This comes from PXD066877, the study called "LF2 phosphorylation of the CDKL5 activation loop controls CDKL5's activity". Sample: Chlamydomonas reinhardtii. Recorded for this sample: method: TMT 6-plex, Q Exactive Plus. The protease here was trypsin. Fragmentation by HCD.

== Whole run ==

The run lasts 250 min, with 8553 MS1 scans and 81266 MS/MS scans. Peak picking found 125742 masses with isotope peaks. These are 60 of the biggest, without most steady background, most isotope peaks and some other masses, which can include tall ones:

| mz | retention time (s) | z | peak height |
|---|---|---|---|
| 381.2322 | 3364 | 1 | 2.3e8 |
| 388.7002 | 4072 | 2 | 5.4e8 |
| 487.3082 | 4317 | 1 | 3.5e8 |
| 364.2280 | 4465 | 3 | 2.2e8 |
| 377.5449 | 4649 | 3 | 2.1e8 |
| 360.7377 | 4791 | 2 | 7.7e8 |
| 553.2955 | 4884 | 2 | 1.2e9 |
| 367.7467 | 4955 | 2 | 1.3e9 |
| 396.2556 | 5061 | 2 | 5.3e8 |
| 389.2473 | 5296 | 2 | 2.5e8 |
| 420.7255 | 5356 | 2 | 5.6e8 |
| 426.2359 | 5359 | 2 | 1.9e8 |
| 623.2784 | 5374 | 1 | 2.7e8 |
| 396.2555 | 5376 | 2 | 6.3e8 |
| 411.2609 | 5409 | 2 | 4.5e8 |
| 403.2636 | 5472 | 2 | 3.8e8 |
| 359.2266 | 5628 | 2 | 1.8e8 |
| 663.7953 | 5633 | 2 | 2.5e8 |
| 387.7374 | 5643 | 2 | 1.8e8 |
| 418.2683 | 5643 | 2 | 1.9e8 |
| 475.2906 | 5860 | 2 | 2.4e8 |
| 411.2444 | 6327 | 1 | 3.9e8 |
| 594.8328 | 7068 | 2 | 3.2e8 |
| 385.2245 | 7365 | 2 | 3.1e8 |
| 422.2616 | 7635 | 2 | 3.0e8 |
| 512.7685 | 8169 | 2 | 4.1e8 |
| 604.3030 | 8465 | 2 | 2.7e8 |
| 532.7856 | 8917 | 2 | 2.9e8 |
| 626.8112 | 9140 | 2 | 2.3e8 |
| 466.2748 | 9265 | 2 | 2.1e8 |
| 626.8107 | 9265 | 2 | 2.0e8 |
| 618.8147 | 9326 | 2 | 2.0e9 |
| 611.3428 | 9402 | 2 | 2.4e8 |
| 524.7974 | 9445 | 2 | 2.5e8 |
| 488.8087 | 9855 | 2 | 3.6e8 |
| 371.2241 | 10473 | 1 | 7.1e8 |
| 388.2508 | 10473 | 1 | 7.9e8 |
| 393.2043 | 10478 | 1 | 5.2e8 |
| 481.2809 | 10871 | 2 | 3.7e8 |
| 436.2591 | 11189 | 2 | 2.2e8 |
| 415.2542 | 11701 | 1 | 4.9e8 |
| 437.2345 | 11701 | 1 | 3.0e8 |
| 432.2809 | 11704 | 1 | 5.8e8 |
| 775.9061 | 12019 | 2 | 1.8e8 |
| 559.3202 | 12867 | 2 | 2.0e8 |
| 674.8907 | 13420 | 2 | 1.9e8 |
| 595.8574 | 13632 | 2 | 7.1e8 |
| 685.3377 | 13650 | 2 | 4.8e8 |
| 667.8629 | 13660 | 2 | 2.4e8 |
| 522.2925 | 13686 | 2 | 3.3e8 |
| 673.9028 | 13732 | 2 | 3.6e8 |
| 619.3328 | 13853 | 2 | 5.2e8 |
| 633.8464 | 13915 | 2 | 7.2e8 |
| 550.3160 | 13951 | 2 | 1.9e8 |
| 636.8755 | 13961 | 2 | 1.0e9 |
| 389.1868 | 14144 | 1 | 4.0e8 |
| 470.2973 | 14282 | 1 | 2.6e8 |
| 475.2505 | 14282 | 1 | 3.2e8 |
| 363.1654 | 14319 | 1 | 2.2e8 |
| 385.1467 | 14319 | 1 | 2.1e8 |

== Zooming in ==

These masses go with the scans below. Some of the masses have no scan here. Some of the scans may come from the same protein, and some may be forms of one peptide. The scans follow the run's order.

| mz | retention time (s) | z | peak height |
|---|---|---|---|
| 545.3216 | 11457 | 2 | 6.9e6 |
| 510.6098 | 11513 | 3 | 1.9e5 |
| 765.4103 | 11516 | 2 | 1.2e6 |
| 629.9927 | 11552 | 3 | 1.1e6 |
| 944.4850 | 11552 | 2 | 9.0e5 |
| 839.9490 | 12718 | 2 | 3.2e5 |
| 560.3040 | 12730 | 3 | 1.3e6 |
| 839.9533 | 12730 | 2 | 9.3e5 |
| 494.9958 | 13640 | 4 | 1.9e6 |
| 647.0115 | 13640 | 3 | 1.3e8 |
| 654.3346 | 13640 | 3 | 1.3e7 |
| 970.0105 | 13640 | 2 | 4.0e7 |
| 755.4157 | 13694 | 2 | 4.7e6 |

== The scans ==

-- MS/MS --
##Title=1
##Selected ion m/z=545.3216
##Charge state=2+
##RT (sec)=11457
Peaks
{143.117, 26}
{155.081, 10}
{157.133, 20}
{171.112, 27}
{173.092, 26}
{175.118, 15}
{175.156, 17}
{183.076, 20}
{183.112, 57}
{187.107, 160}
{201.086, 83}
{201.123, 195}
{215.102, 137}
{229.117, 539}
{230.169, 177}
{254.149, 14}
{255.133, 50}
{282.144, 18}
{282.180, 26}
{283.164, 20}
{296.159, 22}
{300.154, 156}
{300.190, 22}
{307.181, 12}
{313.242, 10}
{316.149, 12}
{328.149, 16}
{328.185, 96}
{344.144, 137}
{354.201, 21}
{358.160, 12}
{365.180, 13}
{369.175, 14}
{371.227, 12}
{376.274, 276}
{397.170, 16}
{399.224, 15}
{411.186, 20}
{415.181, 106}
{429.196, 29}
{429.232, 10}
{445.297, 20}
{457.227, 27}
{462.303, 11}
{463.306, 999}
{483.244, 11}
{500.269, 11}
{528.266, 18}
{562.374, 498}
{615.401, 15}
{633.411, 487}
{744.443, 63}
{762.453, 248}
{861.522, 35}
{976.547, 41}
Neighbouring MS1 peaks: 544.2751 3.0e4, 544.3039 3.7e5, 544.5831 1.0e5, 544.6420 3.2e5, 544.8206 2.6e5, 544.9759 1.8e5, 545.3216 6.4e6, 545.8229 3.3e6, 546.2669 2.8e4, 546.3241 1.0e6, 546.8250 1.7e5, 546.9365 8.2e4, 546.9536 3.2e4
Identified fragments: 143.117 internal AV-28 | 171.112 internal AV | 173.092 internal EA-28 | 183.076 internal EA-18 | 187.107 internal VS | 201.086 internal EA | 201.123 a2 | 215.102 internal DV | 229.117 b2 | 230.169 tag ion | 282.144 internal VEA-18 | 300.154 internal VEA | 300.190 a3 | 328.185 b3 | 344.144 internal DVE | 376.274 y1 | 399.224 internal VEAV | 415.181 internal DVEA | 429.232 a4 | 445.297 y2-18 | 457.227 b4 | 463.306 y2 | 500.269 a5 | 528.266 b5 | 562.374 y3 | 615.401 y4-18 | 633.411 y4 | 744.443 y5-18 | 762.453 y5 | 861.522 y6 | 976.547 y7
Top hit: IDVEAVSK[TMT6plex]
Confidence: very strong, 99%
Source protein: Flagellar associated protein (CHLRE_14g614850v5, A0A2K3CXH6)

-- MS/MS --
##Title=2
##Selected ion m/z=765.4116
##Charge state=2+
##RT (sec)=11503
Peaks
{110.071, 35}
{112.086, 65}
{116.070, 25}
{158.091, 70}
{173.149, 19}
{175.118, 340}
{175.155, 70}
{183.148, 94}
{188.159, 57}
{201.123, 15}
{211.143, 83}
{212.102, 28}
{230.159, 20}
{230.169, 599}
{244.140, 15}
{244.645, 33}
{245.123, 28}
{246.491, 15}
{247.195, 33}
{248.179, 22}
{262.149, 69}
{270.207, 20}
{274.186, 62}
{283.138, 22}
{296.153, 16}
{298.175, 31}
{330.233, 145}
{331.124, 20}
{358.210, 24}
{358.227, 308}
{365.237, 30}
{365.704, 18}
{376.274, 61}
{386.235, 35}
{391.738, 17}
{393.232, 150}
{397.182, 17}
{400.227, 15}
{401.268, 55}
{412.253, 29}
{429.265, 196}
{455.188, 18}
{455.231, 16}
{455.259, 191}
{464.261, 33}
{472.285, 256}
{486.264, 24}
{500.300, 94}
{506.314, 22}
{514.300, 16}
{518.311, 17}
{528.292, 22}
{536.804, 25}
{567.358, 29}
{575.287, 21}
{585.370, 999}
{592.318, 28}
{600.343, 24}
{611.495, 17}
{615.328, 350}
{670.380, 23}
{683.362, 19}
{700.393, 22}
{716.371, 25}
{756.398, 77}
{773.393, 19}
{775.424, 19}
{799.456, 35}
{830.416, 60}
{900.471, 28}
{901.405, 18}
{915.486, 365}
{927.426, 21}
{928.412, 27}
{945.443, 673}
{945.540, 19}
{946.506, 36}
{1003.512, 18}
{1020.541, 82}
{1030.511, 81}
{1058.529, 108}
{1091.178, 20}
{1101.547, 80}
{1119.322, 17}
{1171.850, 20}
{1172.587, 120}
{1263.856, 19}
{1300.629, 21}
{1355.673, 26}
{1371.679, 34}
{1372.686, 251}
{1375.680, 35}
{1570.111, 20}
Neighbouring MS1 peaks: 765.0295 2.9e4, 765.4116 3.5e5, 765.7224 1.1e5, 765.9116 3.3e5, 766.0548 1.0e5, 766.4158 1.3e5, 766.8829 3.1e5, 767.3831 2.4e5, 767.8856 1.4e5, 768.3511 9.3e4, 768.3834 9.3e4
Identified fragments: 112.086 Imm-R-17 | 158.091 y1-17 | 175.118 y1 | 183.148 internal IP-28 | 201.123 internal LS | 211.143 internal IP | 230.169 tag ion | 244.140 y2-18 | 245.123 y2-17 | 262.149 y2 | 298.175 internal PLS | 330.233 a1 | 331.124 internal DTGG | 358.210 y3-17 | 358.227 b1 | 401.268 a2 | 429.265 b2 | 455.259 y4-17 | 472.285 y4 | 500.300 b3 | 567.358 y5-18 | 585.370 y5 | 615.328 b4 | 683.362 y6-17 | 700.393 y6 | 716.371 b5 | 756.398 precursor-18^2+ | 773.393 b6 | 830.416 b7 | 915.486 y9 | 927.426 b8-18 | 928.412 b8-17 | 945.443 b8 | 1030.511 y10 | 1058.529 b9 | 1101.547 y11 | 1172.587 y12
Top hit: [TMT6plex]-QAADTGGDIPLSR
Confidence: very strong, 99%
Source protein: Flagellar associated protein (CHLRE_14g614850v5, A0A2K3CXH6)

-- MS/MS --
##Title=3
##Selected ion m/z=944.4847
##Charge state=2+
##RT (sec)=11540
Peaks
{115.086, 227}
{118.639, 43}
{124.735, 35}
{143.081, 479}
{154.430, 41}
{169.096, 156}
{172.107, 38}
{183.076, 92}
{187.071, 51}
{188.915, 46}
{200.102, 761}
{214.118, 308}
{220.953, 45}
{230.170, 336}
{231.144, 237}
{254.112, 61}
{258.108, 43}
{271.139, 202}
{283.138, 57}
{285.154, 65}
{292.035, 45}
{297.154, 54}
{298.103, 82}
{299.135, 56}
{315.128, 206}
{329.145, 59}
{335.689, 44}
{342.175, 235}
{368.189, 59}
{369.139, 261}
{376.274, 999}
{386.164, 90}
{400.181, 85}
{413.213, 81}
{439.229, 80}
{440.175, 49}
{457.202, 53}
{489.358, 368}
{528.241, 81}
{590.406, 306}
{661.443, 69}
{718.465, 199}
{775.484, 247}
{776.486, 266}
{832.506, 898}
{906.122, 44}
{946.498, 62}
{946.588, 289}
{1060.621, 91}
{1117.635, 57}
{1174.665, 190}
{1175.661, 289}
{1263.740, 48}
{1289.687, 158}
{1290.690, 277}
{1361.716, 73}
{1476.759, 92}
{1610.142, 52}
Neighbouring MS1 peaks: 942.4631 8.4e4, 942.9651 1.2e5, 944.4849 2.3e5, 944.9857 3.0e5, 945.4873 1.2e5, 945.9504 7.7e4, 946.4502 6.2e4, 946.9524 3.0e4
Identified fragments: 115.086 a2 | 143.081 b2 | 172.107 internal AQ-28 | 187.071 internal AD | 200.102 internal AQ | 214.118 b3 | 230.170 tag ion | 258.108 internal ADA | 271.139 internal AAQ | 285.154 internal IGGG | 315.128 internal QAD | 342.175 b4 | 376.274 y1 | 386.164 internal AQAD | 413.213 b5 | 489.358 y2 | 528.241 b6 | 590.406 y3 | 661.443 y4 | 718.465 y5 | 775.484 y6 | 832.506 y7 | 1060.621 y9 | 1117.635 y10 | 1174.665 y11 | 1289.687 y12
Top hit: AAAQADADGGDIGGGATIK[TMT6plex]
Confidence: very strong, 99%
Source protein: Flagellar associated protein (CHLRE_14g614850v5, A0A2K3CXH6)

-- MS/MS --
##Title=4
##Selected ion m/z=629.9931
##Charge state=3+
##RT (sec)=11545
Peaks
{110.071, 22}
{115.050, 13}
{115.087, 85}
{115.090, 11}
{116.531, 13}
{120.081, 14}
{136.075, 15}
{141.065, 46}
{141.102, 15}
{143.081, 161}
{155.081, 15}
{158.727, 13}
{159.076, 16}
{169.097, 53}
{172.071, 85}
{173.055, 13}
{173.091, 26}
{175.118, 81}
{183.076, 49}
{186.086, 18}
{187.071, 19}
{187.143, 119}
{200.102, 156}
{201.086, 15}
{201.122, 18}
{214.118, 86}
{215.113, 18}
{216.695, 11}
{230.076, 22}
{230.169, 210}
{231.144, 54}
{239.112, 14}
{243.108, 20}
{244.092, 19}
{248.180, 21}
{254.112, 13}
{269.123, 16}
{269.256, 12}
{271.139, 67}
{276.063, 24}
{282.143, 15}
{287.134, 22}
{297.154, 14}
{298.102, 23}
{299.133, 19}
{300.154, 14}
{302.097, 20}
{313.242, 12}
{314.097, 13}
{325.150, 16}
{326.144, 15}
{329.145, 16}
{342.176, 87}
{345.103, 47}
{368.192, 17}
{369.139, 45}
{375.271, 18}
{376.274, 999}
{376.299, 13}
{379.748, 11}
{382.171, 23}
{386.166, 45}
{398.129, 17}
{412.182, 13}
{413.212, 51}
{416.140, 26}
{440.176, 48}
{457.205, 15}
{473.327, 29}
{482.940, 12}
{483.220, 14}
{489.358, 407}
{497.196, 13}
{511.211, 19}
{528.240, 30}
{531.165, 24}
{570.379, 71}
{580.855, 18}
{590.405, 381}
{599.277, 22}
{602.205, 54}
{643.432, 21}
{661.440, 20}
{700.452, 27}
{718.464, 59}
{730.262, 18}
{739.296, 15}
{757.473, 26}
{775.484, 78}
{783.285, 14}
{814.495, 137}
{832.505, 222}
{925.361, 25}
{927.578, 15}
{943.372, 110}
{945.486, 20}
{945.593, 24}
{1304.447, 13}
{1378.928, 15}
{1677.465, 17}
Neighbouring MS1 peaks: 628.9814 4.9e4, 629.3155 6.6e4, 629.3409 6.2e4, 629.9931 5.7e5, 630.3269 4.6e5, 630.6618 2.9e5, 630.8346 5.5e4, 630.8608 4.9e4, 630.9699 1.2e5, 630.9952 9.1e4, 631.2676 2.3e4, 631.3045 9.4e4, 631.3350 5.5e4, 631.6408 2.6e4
Same neutral mass as scan 3, in a different charge state and at about the same time. Recurring here: that scan's b6, y1, y2, y3, y4, y5, y6 and y7.
Identified fragments: 115.050 internal GG | 115.087 a2 | 143.081 b2 | 155.081 internal AT-18 | 159.076 internal AD-28 | 172.071 internal GGG | 173.055 internal DG | 173.091 internal AT | 186.086 internal GGA | 187.071 internal AD | 200.102 internal AQ | 214.118 b3 | 230.076 internal DGG | 230.169 tag ion | 243.108 internal GGGA | 244.092 internal ADG | 271.139 internal AAQ | 287.134 internal GGAT | 302.097 internal DAD | 325.150 b4-17 | 342.176 b4 | 345.103 internal DGGD | 376.274 y1 | 386.166 internal AQAD | 413.212 b5 | 489.358 y2 | 511.211 b6-17 | 528.240 b6 | 590.405 y3 | 599.277 b7 | 643.432 y4-18 | 661.440 y4 | 700.452 y5-18 | 718.464 y5 | 757.473 y6-18 | 775.484 y6 | 814.495 y7-18 | 832.505 y7 | 925.361 b11-18 | 927.578 y8-18 | 943.372 b11 | 945.593 y8
Top hit: AAAQADADGGDIGGGATIK[TMT6plex]
Confidence: very strong, 99%
Source protein: Flagellar associated protein (CHLRE_14g614850v5, A0A2K3CXH6)

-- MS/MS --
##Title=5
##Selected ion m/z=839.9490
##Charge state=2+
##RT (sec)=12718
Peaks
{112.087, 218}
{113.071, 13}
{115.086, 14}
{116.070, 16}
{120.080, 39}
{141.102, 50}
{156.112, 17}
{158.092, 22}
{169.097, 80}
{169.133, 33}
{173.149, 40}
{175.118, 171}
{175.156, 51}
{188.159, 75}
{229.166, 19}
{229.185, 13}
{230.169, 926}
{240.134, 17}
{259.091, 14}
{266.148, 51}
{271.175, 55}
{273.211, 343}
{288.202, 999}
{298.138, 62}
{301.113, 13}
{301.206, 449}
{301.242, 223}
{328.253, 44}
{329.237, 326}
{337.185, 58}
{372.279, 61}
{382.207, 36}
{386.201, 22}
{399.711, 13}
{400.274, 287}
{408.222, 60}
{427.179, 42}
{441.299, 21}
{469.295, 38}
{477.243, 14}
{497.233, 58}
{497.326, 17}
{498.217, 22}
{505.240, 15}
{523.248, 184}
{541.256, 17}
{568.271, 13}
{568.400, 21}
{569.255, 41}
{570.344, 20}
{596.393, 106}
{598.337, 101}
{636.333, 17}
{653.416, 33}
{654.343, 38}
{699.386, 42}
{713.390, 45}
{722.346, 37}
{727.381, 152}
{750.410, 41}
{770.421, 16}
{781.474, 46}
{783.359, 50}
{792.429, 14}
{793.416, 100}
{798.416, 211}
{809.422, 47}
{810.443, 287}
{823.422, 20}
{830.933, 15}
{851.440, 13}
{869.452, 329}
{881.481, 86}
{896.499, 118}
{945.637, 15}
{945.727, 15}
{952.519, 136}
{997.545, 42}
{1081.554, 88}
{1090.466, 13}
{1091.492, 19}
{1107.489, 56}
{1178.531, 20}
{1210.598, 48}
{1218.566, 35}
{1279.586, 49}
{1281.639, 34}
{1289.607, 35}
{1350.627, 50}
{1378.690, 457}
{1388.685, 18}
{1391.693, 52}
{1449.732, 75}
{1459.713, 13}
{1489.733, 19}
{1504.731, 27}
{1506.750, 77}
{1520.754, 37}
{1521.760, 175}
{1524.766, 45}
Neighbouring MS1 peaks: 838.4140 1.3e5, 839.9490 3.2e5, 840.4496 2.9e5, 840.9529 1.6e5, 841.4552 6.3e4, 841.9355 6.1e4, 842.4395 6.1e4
Identified fragments: 112.087 Imm-R-17 | 141.102 internal PA-28 | 158.092 y1-17 | 169.097 internal PA | 175.118 y1 | 230.169 tag ion | 240.134 internal AAP | 259.091 internal EE | 266.148 internal APP | 271.175 y2-17 | 273.211 a1 | 288.202 y2 | 298.138 internal PAE | 301.206 b1 | 337.185 internal AAPP | 386.201 y3-17 | 408.222 internal PPAAA | 427.179 internal PAEE | 441.299 a3 | 469.295 b3 | 498.217 internal PAEEA | 523.248 internal PPAAAD | 569.255 internal PAEEAA | 570.344 a4 | 598.337 b4 | 699.386 a5 | 713.390 y7 | 727.381 b5 | 770.421 a6 | 792.429 y8-18 | 793.416 y8-17 | 798.416 b6 | 810.443 y8 | 851.440 b7-18 | 869.452 b7 | 881.481 y9 | 952.519 y10 | 1081.554 y11 | 1210.598 y12 | 1281.639 y13 | 1378.690 y14 | 1391.693 b13
Top hit: [TMT6plex]-APAEEAAPPAAADLR
Confidence: very strong, 99%
Source protein: Flagellar associated protein (CHLRE_14g614850v5, A0A2K3CXH6)

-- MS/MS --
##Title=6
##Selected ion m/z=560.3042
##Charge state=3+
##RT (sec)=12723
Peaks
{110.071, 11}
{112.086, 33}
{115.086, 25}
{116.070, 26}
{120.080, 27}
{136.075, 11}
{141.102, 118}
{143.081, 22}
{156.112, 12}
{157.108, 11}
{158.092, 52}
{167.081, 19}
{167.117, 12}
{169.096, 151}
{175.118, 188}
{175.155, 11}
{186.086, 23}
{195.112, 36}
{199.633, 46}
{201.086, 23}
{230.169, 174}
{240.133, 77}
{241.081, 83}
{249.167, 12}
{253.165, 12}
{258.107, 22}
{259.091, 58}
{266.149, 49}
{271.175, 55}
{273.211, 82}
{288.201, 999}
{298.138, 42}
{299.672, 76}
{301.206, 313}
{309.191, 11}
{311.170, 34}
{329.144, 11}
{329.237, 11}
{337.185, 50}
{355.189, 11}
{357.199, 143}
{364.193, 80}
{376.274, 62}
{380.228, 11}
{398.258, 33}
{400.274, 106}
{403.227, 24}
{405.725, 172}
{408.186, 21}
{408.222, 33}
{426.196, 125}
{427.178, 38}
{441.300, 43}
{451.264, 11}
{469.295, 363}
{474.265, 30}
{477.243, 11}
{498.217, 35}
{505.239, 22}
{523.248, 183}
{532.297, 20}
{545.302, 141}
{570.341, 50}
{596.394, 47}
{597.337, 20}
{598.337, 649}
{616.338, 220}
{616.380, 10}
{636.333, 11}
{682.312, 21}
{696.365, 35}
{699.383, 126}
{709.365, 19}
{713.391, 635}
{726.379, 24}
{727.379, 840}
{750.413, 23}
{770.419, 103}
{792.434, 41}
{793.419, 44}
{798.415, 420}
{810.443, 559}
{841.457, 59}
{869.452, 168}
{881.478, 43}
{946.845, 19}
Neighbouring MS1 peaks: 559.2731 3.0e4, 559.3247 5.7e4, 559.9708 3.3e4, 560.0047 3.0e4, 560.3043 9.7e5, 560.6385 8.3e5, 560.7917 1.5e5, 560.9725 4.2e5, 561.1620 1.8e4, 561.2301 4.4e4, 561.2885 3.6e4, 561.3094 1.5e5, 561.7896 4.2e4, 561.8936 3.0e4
Same neutral mass as scan 5, at another charge and at about the same time. Recurring here: scan 5's b5, b6, b7, y1, y2, y7, y8 and y9.
Identified fragments: 112.086 Imm-R-17 | 115.086 internal AA-28 | 141.102 internal PA-28 | 143.081 internal AA | 157.108 y1-18 | 158.092 y1-17 | 167.117 internal PP-28 | 169.096 internal PA | 175.118 y1 | 195.112 internal PP | 201.086 internal AE | 230.169 tag ion | 240.133 internal AAP | 241.081 internal EE-18 | 258.107 internal AAD | 259.091 internal EE | 266.149 internal APP | 271.175 y2-17 | 273.211 a1 | 288.201 y2 | 298.138 internal PAE | 301.206 b1 | 311.170 internal PAAA | 329.144 internal AAAD | 337.185 internal AAPP | 357.199 y7^2+ | 398.258 b2 | 403.227 y3 | 405.725 y8^2+ | 408.222 internal PPAAA | 426.196 internal PAAAD | 427.178 internal PAEE | 441.300 a3 | 469.295 b3 | 474.265 y4 | 498.217 internal PAEEA | 523.248 internal PPAAAD | 545.302 y5 | 570.341 a4 | 598.337 b4 | 616.338 y6 | 696.365 y7-17 | 699.383 a5 | 709.365 b5-18 | 713.391 y7 | 727.379 b5 | 770.419 a6 | 792.434 y8-18 | 793.419 y8-17 | 798.415 b6 | 810.443 y8 | 841.457 a7 | 869.452 b7 | 881.478 y9
Top hit: [TMT6plex]-APAEEAAPPAAADLR
Confidence: very strong, 99%
Source protein: Flagellar associated protein (CHLRE_14g614850v5, A0A2K3CXH6)

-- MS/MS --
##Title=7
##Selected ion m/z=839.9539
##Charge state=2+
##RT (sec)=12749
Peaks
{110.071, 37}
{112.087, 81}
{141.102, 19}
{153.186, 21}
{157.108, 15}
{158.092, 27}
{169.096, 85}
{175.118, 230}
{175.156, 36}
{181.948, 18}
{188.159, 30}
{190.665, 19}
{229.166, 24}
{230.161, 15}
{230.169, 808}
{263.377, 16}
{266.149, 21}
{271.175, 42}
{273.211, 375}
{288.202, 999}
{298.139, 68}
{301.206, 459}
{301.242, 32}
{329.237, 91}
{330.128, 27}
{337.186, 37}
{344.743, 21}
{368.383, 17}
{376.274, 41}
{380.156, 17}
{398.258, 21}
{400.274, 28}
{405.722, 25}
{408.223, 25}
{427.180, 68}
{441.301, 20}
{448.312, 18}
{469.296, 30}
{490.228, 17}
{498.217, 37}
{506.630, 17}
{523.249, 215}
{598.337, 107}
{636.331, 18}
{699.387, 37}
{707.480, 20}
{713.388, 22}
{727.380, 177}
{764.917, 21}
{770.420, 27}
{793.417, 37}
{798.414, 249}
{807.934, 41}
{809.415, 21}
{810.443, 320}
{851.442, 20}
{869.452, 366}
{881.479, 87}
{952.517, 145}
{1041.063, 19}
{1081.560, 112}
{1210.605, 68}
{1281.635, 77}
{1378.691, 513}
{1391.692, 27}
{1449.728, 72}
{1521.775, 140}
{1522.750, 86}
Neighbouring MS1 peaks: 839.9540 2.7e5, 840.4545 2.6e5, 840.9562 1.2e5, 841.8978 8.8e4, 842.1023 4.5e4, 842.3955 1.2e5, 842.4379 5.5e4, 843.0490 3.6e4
The same neutral mass as scan 6, at another charge and at about the same time. The peaks in common include that scan's b6, b7, y1, y2, y7, y8, y8^2+ and y9.
Identified fragments: 112.087 Imm-R-17 | 141.102 internal PA-28 | 157.108 y1-18 | 158.092 y1-17 | 169.096 internal PA | 175.118 y1 | 230.169 tag ion | 266.149 internal APP | 271.175 y2-17 | 273.211 a1 | 288.202 y2 | 298.139 internal PAE | 301.206 b1 | 330.128 internal AEE | 337.186 internal AAPP | 398.258 b2 | 405.722 y8^2+ | 408.223 internal PPAAA | 427.180 internal PAEE | 441.301 a3 | 469.296 b3 | 498.217 internal PAEEA | 523.249 internal PPAAAD | 598.337 b4 | 699.387 a5 | 713.388 y7 | 727.380 b5 | 770.420 a6 | 793.417 y8-17 | 798.414 b6 | 810.443 y8 | 851.442 b7-18 | 869.452 b7 | 881.479 y9 | 952.517 y10 | 1081.560 y11 | 1210.605 y12 | 1281.635 y13 | 1378.691 y14 | 1391.692 b13
Top hit: [TMT6plex]-APAEEAAPPAAADLR
Confidence: very strong, 99%
Source protein: Flagellar associated protein (CHLRE_14g614850v5, A0A2K3CXH6)

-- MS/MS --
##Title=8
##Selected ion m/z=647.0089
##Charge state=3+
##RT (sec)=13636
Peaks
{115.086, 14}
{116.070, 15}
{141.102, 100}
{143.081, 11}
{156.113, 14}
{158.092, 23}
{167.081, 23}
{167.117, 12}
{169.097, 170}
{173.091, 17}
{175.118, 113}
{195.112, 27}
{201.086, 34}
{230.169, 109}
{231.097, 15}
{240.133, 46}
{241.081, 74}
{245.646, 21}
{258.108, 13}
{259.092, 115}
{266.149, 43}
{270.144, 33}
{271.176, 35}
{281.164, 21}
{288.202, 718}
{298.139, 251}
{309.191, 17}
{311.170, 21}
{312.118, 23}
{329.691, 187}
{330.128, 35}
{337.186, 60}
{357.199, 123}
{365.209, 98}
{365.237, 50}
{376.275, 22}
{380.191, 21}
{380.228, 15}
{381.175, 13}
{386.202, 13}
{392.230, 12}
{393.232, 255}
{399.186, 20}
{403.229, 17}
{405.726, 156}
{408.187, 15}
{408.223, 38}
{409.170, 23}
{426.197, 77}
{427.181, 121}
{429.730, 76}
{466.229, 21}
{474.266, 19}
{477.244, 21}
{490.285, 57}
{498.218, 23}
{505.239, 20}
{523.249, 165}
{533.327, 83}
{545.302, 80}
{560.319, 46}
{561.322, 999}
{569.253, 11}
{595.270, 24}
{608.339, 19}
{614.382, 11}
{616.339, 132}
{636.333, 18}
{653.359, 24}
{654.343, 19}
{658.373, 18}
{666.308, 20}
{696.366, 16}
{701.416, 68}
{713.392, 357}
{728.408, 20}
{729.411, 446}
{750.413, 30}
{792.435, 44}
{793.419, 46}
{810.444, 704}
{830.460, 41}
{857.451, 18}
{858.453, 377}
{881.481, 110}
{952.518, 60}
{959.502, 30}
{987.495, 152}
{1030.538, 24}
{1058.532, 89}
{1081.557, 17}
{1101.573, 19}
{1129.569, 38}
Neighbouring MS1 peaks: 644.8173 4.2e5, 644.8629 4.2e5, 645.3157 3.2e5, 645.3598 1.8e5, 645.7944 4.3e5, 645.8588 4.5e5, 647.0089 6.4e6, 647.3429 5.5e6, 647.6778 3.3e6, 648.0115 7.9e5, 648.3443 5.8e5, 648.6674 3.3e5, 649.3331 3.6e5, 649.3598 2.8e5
Relative to scan 7, this peptide measures about 260.11 Da heavier. Recurring here: scan 7's y1, y2, y7, y8, y8^2+, y9, y10 and y11. Shifted by that mass: that scan's b1 to 561.322 (b3 here), b2 to 658.373 (b4 here), b3 to 729.411 (b5 here), b4 to 858.453 (b6 here), b5 to 987.495 (b7 here).
Identified fragments: 115.086 internal AA-28 | 141.102 internal PA-28 | 143.081 internal AA | 158.092 y1-17 | 167.117 internal PP-28 | 169.097 internal PA | 173.091 internal AE-28 | 175.118 y1 | 195.112 internal PP | 201.086 internal AE | 230.169 tag ion | 231.097 internal EE-28 | 240.133 internal APA | 241.081 internal EE-18 | 258.108 internal AAD | 259.092 internal EE | 266.149 internal PAP | 271.176 y2-17 | 288.202 y2 | 298.139 internal PAE | 311.170 internal PAAA | 312.118 internal AEE-18 | 330.128 internal AEE | 337.186 internal PAPA | 357.199 y7^2+ | 365.237 a1 | 386.202 y3-17 | 393.232 b1 | 403.229 y3 | 405.726 y8^2+ | 408.223 internal PPAAA | 426.197 internal PAAAD | 427.181 internal PAEE | 466.229 internal PAPAE | 474.266 y4 | 490.285 b2 | 498.218 internal PAEEA | 523.249 internal PPAAAD | 533.327 a3 | 545.302 y5 | 561.322 b3 | 569.253 internal PAEEAA | 595.270 internal PAPAEE | 616.339 y6 | 658.373 b4 | 696.366 y7-17 | 701.416 a5 | 713.392 y7 | 729.411 b5 | 792.435 y8-18 | 793.419 y8-17 | 810.444 y8 | 830.460 a6 | 858.453 b6 | 881.481 y9 | 952.518 y10 | 959.502 a7 | 987.495 b7 | 1030.538 a8 | 1058.532 b8 | 1081.557 y11 | 1101.573 a9 | 1129.569 b9
Top hit: [TMT6plex]-YPAPAEEAAPPAAADLR
Confidence: very strong, 99%
Source protein: Flagellar associated protein (CHLRE_14g614850v5, A0A2K3CXH6)

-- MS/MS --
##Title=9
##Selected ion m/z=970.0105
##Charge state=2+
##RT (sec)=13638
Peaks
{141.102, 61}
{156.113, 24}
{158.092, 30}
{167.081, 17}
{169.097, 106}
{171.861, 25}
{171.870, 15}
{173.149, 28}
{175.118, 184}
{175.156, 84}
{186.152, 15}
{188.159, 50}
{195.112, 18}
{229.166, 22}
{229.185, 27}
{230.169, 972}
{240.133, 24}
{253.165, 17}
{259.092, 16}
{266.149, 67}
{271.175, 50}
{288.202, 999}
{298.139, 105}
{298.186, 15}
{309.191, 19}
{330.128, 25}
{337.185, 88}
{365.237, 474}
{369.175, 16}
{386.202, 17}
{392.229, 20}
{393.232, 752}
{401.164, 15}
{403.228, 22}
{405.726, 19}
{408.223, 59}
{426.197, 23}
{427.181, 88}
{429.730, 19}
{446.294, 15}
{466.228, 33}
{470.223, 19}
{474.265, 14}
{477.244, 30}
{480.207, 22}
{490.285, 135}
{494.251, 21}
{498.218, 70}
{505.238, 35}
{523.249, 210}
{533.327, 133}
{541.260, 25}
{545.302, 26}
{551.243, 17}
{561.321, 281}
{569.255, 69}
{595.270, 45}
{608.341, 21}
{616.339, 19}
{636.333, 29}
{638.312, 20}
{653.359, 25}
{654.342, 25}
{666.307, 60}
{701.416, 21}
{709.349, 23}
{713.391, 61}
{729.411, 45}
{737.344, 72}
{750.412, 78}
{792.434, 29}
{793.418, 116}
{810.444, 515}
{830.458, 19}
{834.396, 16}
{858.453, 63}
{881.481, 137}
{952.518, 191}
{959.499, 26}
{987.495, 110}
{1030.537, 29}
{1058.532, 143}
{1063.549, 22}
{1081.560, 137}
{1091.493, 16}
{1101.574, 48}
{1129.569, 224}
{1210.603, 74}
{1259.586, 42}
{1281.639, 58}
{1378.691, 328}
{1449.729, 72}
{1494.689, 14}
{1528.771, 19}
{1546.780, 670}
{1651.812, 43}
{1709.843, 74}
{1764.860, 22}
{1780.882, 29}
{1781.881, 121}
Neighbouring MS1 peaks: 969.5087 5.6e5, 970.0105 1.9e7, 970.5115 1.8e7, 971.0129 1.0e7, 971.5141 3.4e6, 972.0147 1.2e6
The same neutral mass as scan 8, in a different charge state and at about the same time. The peaks in common include scan 8's y5, y6, y7, y8, y8^2+, y9, y10 and y11.
Identified fragments: 141.102 internal PA-28 | 158.092 y1-17 | 169.097 internal PA | 175.118 y1 | 195.112 internal PP | 230.169 tag ion | 240.133 internal APA | 259.092 internal EE | 266.149 internal PAP | 271.175 y2-17 | 288.202 y2 | 298.139 internal PAE | 330.128 internal AEE | 337.185 internal PAPA | 365.237 a1 | 369.175 internal APAE | 386.202 y3-17 | 393.232 b1 | 401.164 internal AEEA | 403.228 y3 | 405.726 y8^2+ | 408.223 internal PPAAA | 426.197 internal PAAAD | 427.181 internal PAEE | 466.228 internal PAPAE | 474.265 y4 | 490.285 b2 | 498.218 internal PAEEA | 523.249 internal PPAAAD | 533.327 a3 | 545.302 y5 | 561.321 b3 | 569.255 internal PAEEAA | 595.270 internal PAPAEE | 616.339 y6 | 701.416 a5 | 713.391 y7 | 729.411 b5 | 792.434 y8-18 | 793.418 y8-17 | 810.444 y8 | 830.458 a6 | 858.453 b6 | 881.481 y9 | 952.518 y10 | 959.499 a7 | 987.495 b7 | 1030.537 a8 | 1058.532 b8 | 1063.549 y11-18 | 1081.560 y11 | 1101.574 a9 | 1129.569 b9 | 1210.603 y12 | 1281.639 y13 | 1378.691 y14 | 1449.729 y15 | 1528.771 y16-18 | 1546.780 y16 | 1651.812 b15
Top hit: [TMT6plex]-YPAPAEEAAPPAAADLR
Confidence: very strong, 99%
Source protein: Flagellar associated protein (CHLRE_14g614850v5, A0A2K3CXH6)

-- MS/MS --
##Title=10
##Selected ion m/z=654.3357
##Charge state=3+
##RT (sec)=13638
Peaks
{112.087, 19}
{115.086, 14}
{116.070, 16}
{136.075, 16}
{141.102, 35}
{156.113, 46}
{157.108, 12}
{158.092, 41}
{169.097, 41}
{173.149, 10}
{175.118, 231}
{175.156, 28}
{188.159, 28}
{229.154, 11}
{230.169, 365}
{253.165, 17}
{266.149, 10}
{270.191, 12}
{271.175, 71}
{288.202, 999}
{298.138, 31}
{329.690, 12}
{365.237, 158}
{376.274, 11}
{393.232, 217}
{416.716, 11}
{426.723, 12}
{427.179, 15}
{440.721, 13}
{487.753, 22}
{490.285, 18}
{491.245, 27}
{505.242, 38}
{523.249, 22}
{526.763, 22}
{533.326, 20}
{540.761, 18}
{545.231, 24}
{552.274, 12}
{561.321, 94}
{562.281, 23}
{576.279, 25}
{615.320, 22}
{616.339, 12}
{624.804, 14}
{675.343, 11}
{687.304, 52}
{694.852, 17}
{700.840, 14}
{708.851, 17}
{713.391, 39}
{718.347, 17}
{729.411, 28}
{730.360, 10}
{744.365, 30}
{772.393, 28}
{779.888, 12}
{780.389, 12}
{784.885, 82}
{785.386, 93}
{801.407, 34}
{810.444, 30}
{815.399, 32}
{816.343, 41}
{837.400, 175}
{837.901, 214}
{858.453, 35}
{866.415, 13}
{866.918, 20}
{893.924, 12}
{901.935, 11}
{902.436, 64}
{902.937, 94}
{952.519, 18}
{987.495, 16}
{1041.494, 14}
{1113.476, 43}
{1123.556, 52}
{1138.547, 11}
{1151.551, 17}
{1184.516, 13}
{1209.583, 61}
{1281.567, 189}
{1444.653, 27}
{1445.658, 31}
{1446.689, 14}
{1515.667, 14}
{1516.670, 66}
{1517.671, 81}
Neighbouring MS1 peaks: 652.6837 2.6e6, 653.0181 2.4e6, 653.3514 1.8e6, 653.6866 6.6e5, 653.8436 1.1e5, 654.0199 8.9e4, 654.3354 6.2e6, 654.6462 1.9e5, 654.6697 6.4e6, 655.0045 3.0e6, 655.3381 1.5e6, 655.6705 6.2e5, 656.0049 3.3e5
Against scan 9, the neutral mass is about 21.98 Da heavier. The peaks in common include that scan's b5, b6, y1, y2, y6, y7, y8 and y10. Moved by the same mass: scan 9's b9 to 1151.551.
Identified fragments: 112.087 Imm-R-17 | 136.075 Imm-Y | 141.102 internal PA-28 | 157.108 y1-18 | 158.092 y1-17 | 169.097 internal PA | 175.118 y1 | 230.169 tag ion | 266.149 internal PAP | 270.191 y2-18 | 271.175 y2-17 | 288.202 y2 | 298.138 internal PAE | 365.237 a1 | 393.232 b1 | 490.285 b2 | 491.245 y15^3+ | 523.249 internal PPAAAD | 533.326 a3 | 552.274 y11^2+ | 561.321 b3 | 616.339 y6 | 700.840 y14^2+ | 713.391 y7 | 729.411 b5 | 784.885 y16^2+ | 785.386 y16^2+ iso1 | 810.444 y8 | 858.453 b6 | 952.519 y10 | 1123.556 a9 | 1151.551 b9
Top hit: [TMT6plex]-YPAPAEEAAPPAAADLR, carrying a sodium ion in place of a proton (+21.982 Da) at an undetermined site
Confidence: strong, 90%
Source protein: Flagellar associated protein (CHLRE_14g614850v5, A0A2K3CXH6)

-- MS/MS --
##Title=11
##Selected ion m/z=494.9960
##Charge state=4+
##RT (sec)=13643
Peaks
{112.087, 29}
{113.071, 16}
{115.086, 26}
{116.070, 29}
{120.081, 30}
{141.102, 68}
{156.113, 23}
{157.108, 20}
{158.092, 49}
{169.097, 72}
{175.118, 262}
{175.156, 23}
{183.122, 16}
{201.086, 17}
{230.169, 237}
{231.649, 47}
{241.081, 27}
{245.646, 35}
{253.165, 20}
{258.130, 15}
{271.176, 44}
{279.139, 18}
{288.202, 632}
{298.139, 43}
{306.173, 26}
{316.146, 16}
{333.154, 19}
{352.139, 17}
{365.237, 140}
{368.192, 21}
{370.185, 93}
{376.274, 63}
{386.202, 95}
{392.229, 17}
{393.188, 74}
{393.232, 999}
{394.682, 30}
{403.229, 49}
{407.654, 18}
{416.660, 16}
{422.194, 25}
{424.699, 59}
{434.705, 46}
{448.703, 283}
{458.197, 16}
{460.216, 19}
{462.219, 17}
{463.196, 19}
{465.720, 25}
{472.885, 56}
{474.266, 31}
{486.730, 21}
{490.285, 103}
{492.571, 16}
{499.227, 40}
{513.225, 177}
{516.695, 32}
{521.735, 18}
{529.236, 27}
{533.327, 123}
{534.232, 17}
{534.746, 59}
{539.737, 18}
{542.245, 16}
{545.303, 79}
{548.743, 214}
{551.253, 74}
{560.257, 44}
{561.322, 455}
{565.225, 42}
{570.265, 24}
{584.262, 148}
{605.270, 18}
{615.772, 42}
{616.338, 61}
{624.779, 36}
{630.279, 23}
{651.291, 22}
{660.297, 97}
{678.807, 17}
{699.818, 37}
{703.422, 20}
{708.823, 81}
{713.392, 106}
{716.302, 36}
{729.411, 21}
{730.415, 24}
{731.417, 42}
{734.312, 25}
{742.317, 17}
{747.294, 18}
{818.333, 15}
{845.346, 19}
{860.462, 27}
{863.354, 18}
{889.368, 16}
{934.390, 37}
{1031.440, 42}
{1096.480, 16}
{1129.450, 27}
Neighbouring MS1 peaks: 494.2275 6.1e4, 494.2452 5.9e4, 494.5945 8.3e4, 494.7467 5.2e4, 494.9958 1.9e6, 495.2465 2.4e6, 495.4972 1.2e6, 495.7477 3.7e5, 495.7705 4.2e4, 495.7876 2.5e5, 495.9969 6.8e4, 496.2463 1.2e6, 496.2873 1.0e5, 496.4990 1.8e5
Identified fragments: -
Top hit: unknown

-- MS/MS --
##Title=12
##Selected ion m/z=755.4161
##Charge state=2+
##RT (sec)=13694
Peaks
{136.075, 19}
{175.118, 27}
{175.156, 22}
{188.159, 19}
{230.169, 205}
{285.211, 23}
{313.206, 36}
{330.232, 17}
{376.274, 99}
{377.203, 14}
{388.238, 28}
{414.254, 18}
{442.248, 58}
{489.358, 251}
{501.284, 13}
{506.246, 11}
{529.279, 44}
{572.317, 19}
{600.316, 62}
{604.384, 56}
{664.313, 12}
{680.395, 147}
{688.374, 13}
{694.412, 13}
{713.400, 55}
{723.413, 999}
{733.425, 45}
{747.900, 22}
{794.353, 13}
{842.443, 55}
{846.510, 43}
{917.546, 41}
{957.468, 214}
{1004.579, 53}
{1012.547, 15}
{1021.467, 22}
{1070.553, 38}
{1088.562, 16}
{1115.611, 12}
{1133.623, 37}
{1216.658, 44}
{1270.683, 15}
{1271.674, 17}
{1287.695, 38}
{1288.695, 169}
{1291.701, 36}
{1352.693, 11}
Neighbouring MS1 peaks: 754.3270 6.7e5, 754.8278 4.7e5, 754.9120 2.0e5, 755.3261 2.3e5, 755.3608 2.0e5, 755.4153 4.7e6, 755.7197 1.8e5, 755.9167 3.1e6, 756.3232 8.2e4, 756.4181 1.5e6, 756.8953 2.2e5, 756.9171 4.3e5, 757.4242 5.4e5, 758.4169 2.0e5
Identified fragments: 230.169 tag ion | 376.274 y1 | 377.203 b1 | 442.248 b2-64 | 489.358 y2 | 506.246 b2 | 529.279 b3-64 | 600.316 b4-64 | 604.384 y3 | 664.313 b4 | 713.400 b5-64 | 723.413 precursor-64^2+ | 733.425 y4 | 842.443 b6-64 | 846.510 y5 | 917.546 y6 | 957.468 b7-64 | 1004.579 y7 | 1021.467 b7 | 1070.553 b8-64 | 1115.611 y8-18 | 1133.623 y8
Top hit: [TMT6plex]-M[Oxidation]ESALEDLK[TMT6plex]
Confidence: very strong, 99%
Source protein: Flagellar associated protein (CHLRE_14g614850v5, A0A2K3CXH6)

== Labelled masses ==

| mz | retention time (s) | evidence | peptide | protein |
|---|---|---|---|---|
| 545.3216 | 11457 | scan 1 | IDVEAVSK[TMT6plex] | Flagellar associated protein (A0A2K3CXH6) |
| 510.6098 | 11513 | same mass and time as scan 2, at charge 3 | [TMT6plex]-QAADTGGDIPLSR | Flagellar associated protein (A0A2K3CXH6) |
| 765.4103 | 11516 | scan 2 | [TMT6plex]-QAADTGGDIPLSR | Flagellar associated protein (A0A2K3CXH6) |
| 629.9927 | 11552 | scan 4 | AAAQADADGGDIGGGATIK[TMT6plex] | Flagellar associated protein (A0A2K3CXH6) |
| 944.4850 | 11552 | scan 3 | AAAQADADGGDIGGGATIK[TMT6plex] | Flagellar associated protein (A0A2K3CXH6) |
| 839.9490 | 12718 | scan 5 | [TMT6plex]-APAEEAAPPAAADLR | Flagellar associated protein (A0A2K3CXH6) |
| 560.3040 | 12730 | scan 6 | [TMT6plex]-APAEEAAPPAAADLR | Flagellar associated protein (A0A2K3CXH6) |
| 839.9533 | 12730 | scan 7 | [TMT6plex]-APAEEAAPPAAADLR | Flagellar associated protein (A0A2K3CXH6) |
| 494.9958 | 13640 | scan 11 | no label | - |
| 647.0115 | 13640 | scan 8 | [TMT6plex]-YPAPAEEAAPPAAADLR | Flagellar associated protein (A0A2K3CXH6) |
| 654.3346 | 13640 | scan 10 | [TMT6plex]-YPAPAEEAAPPAAADLR and a sodium ion in place of a proton (+21.982 Da), position not fixed by the fragments | Flagellar associated protein (A0A2K3CXH6) |
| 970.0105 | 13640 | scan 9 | [TMT6plex]-YPAPAEEAAPPAAADLR | Flagellar associated protein (A0A2K3CXH6) |
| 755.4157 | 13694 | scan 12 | [TMT6plex]-M[Oxidation]ESALEDLK[TMT6plex] | Flagellar associated protein (A0A2K3CXH6) |

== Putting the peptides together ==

- Scans 1, 2, 3, 4, 5, 6, 7, 8, 9, 10 and 12: 6 peptides of Flagellar associated protein (CHLRE_14g614850v5, A0A2K3CXH6). These scans cover residues 435-447, 548-555, 747-765, 1209-1217 and 1282-1298 of its 2057 residues.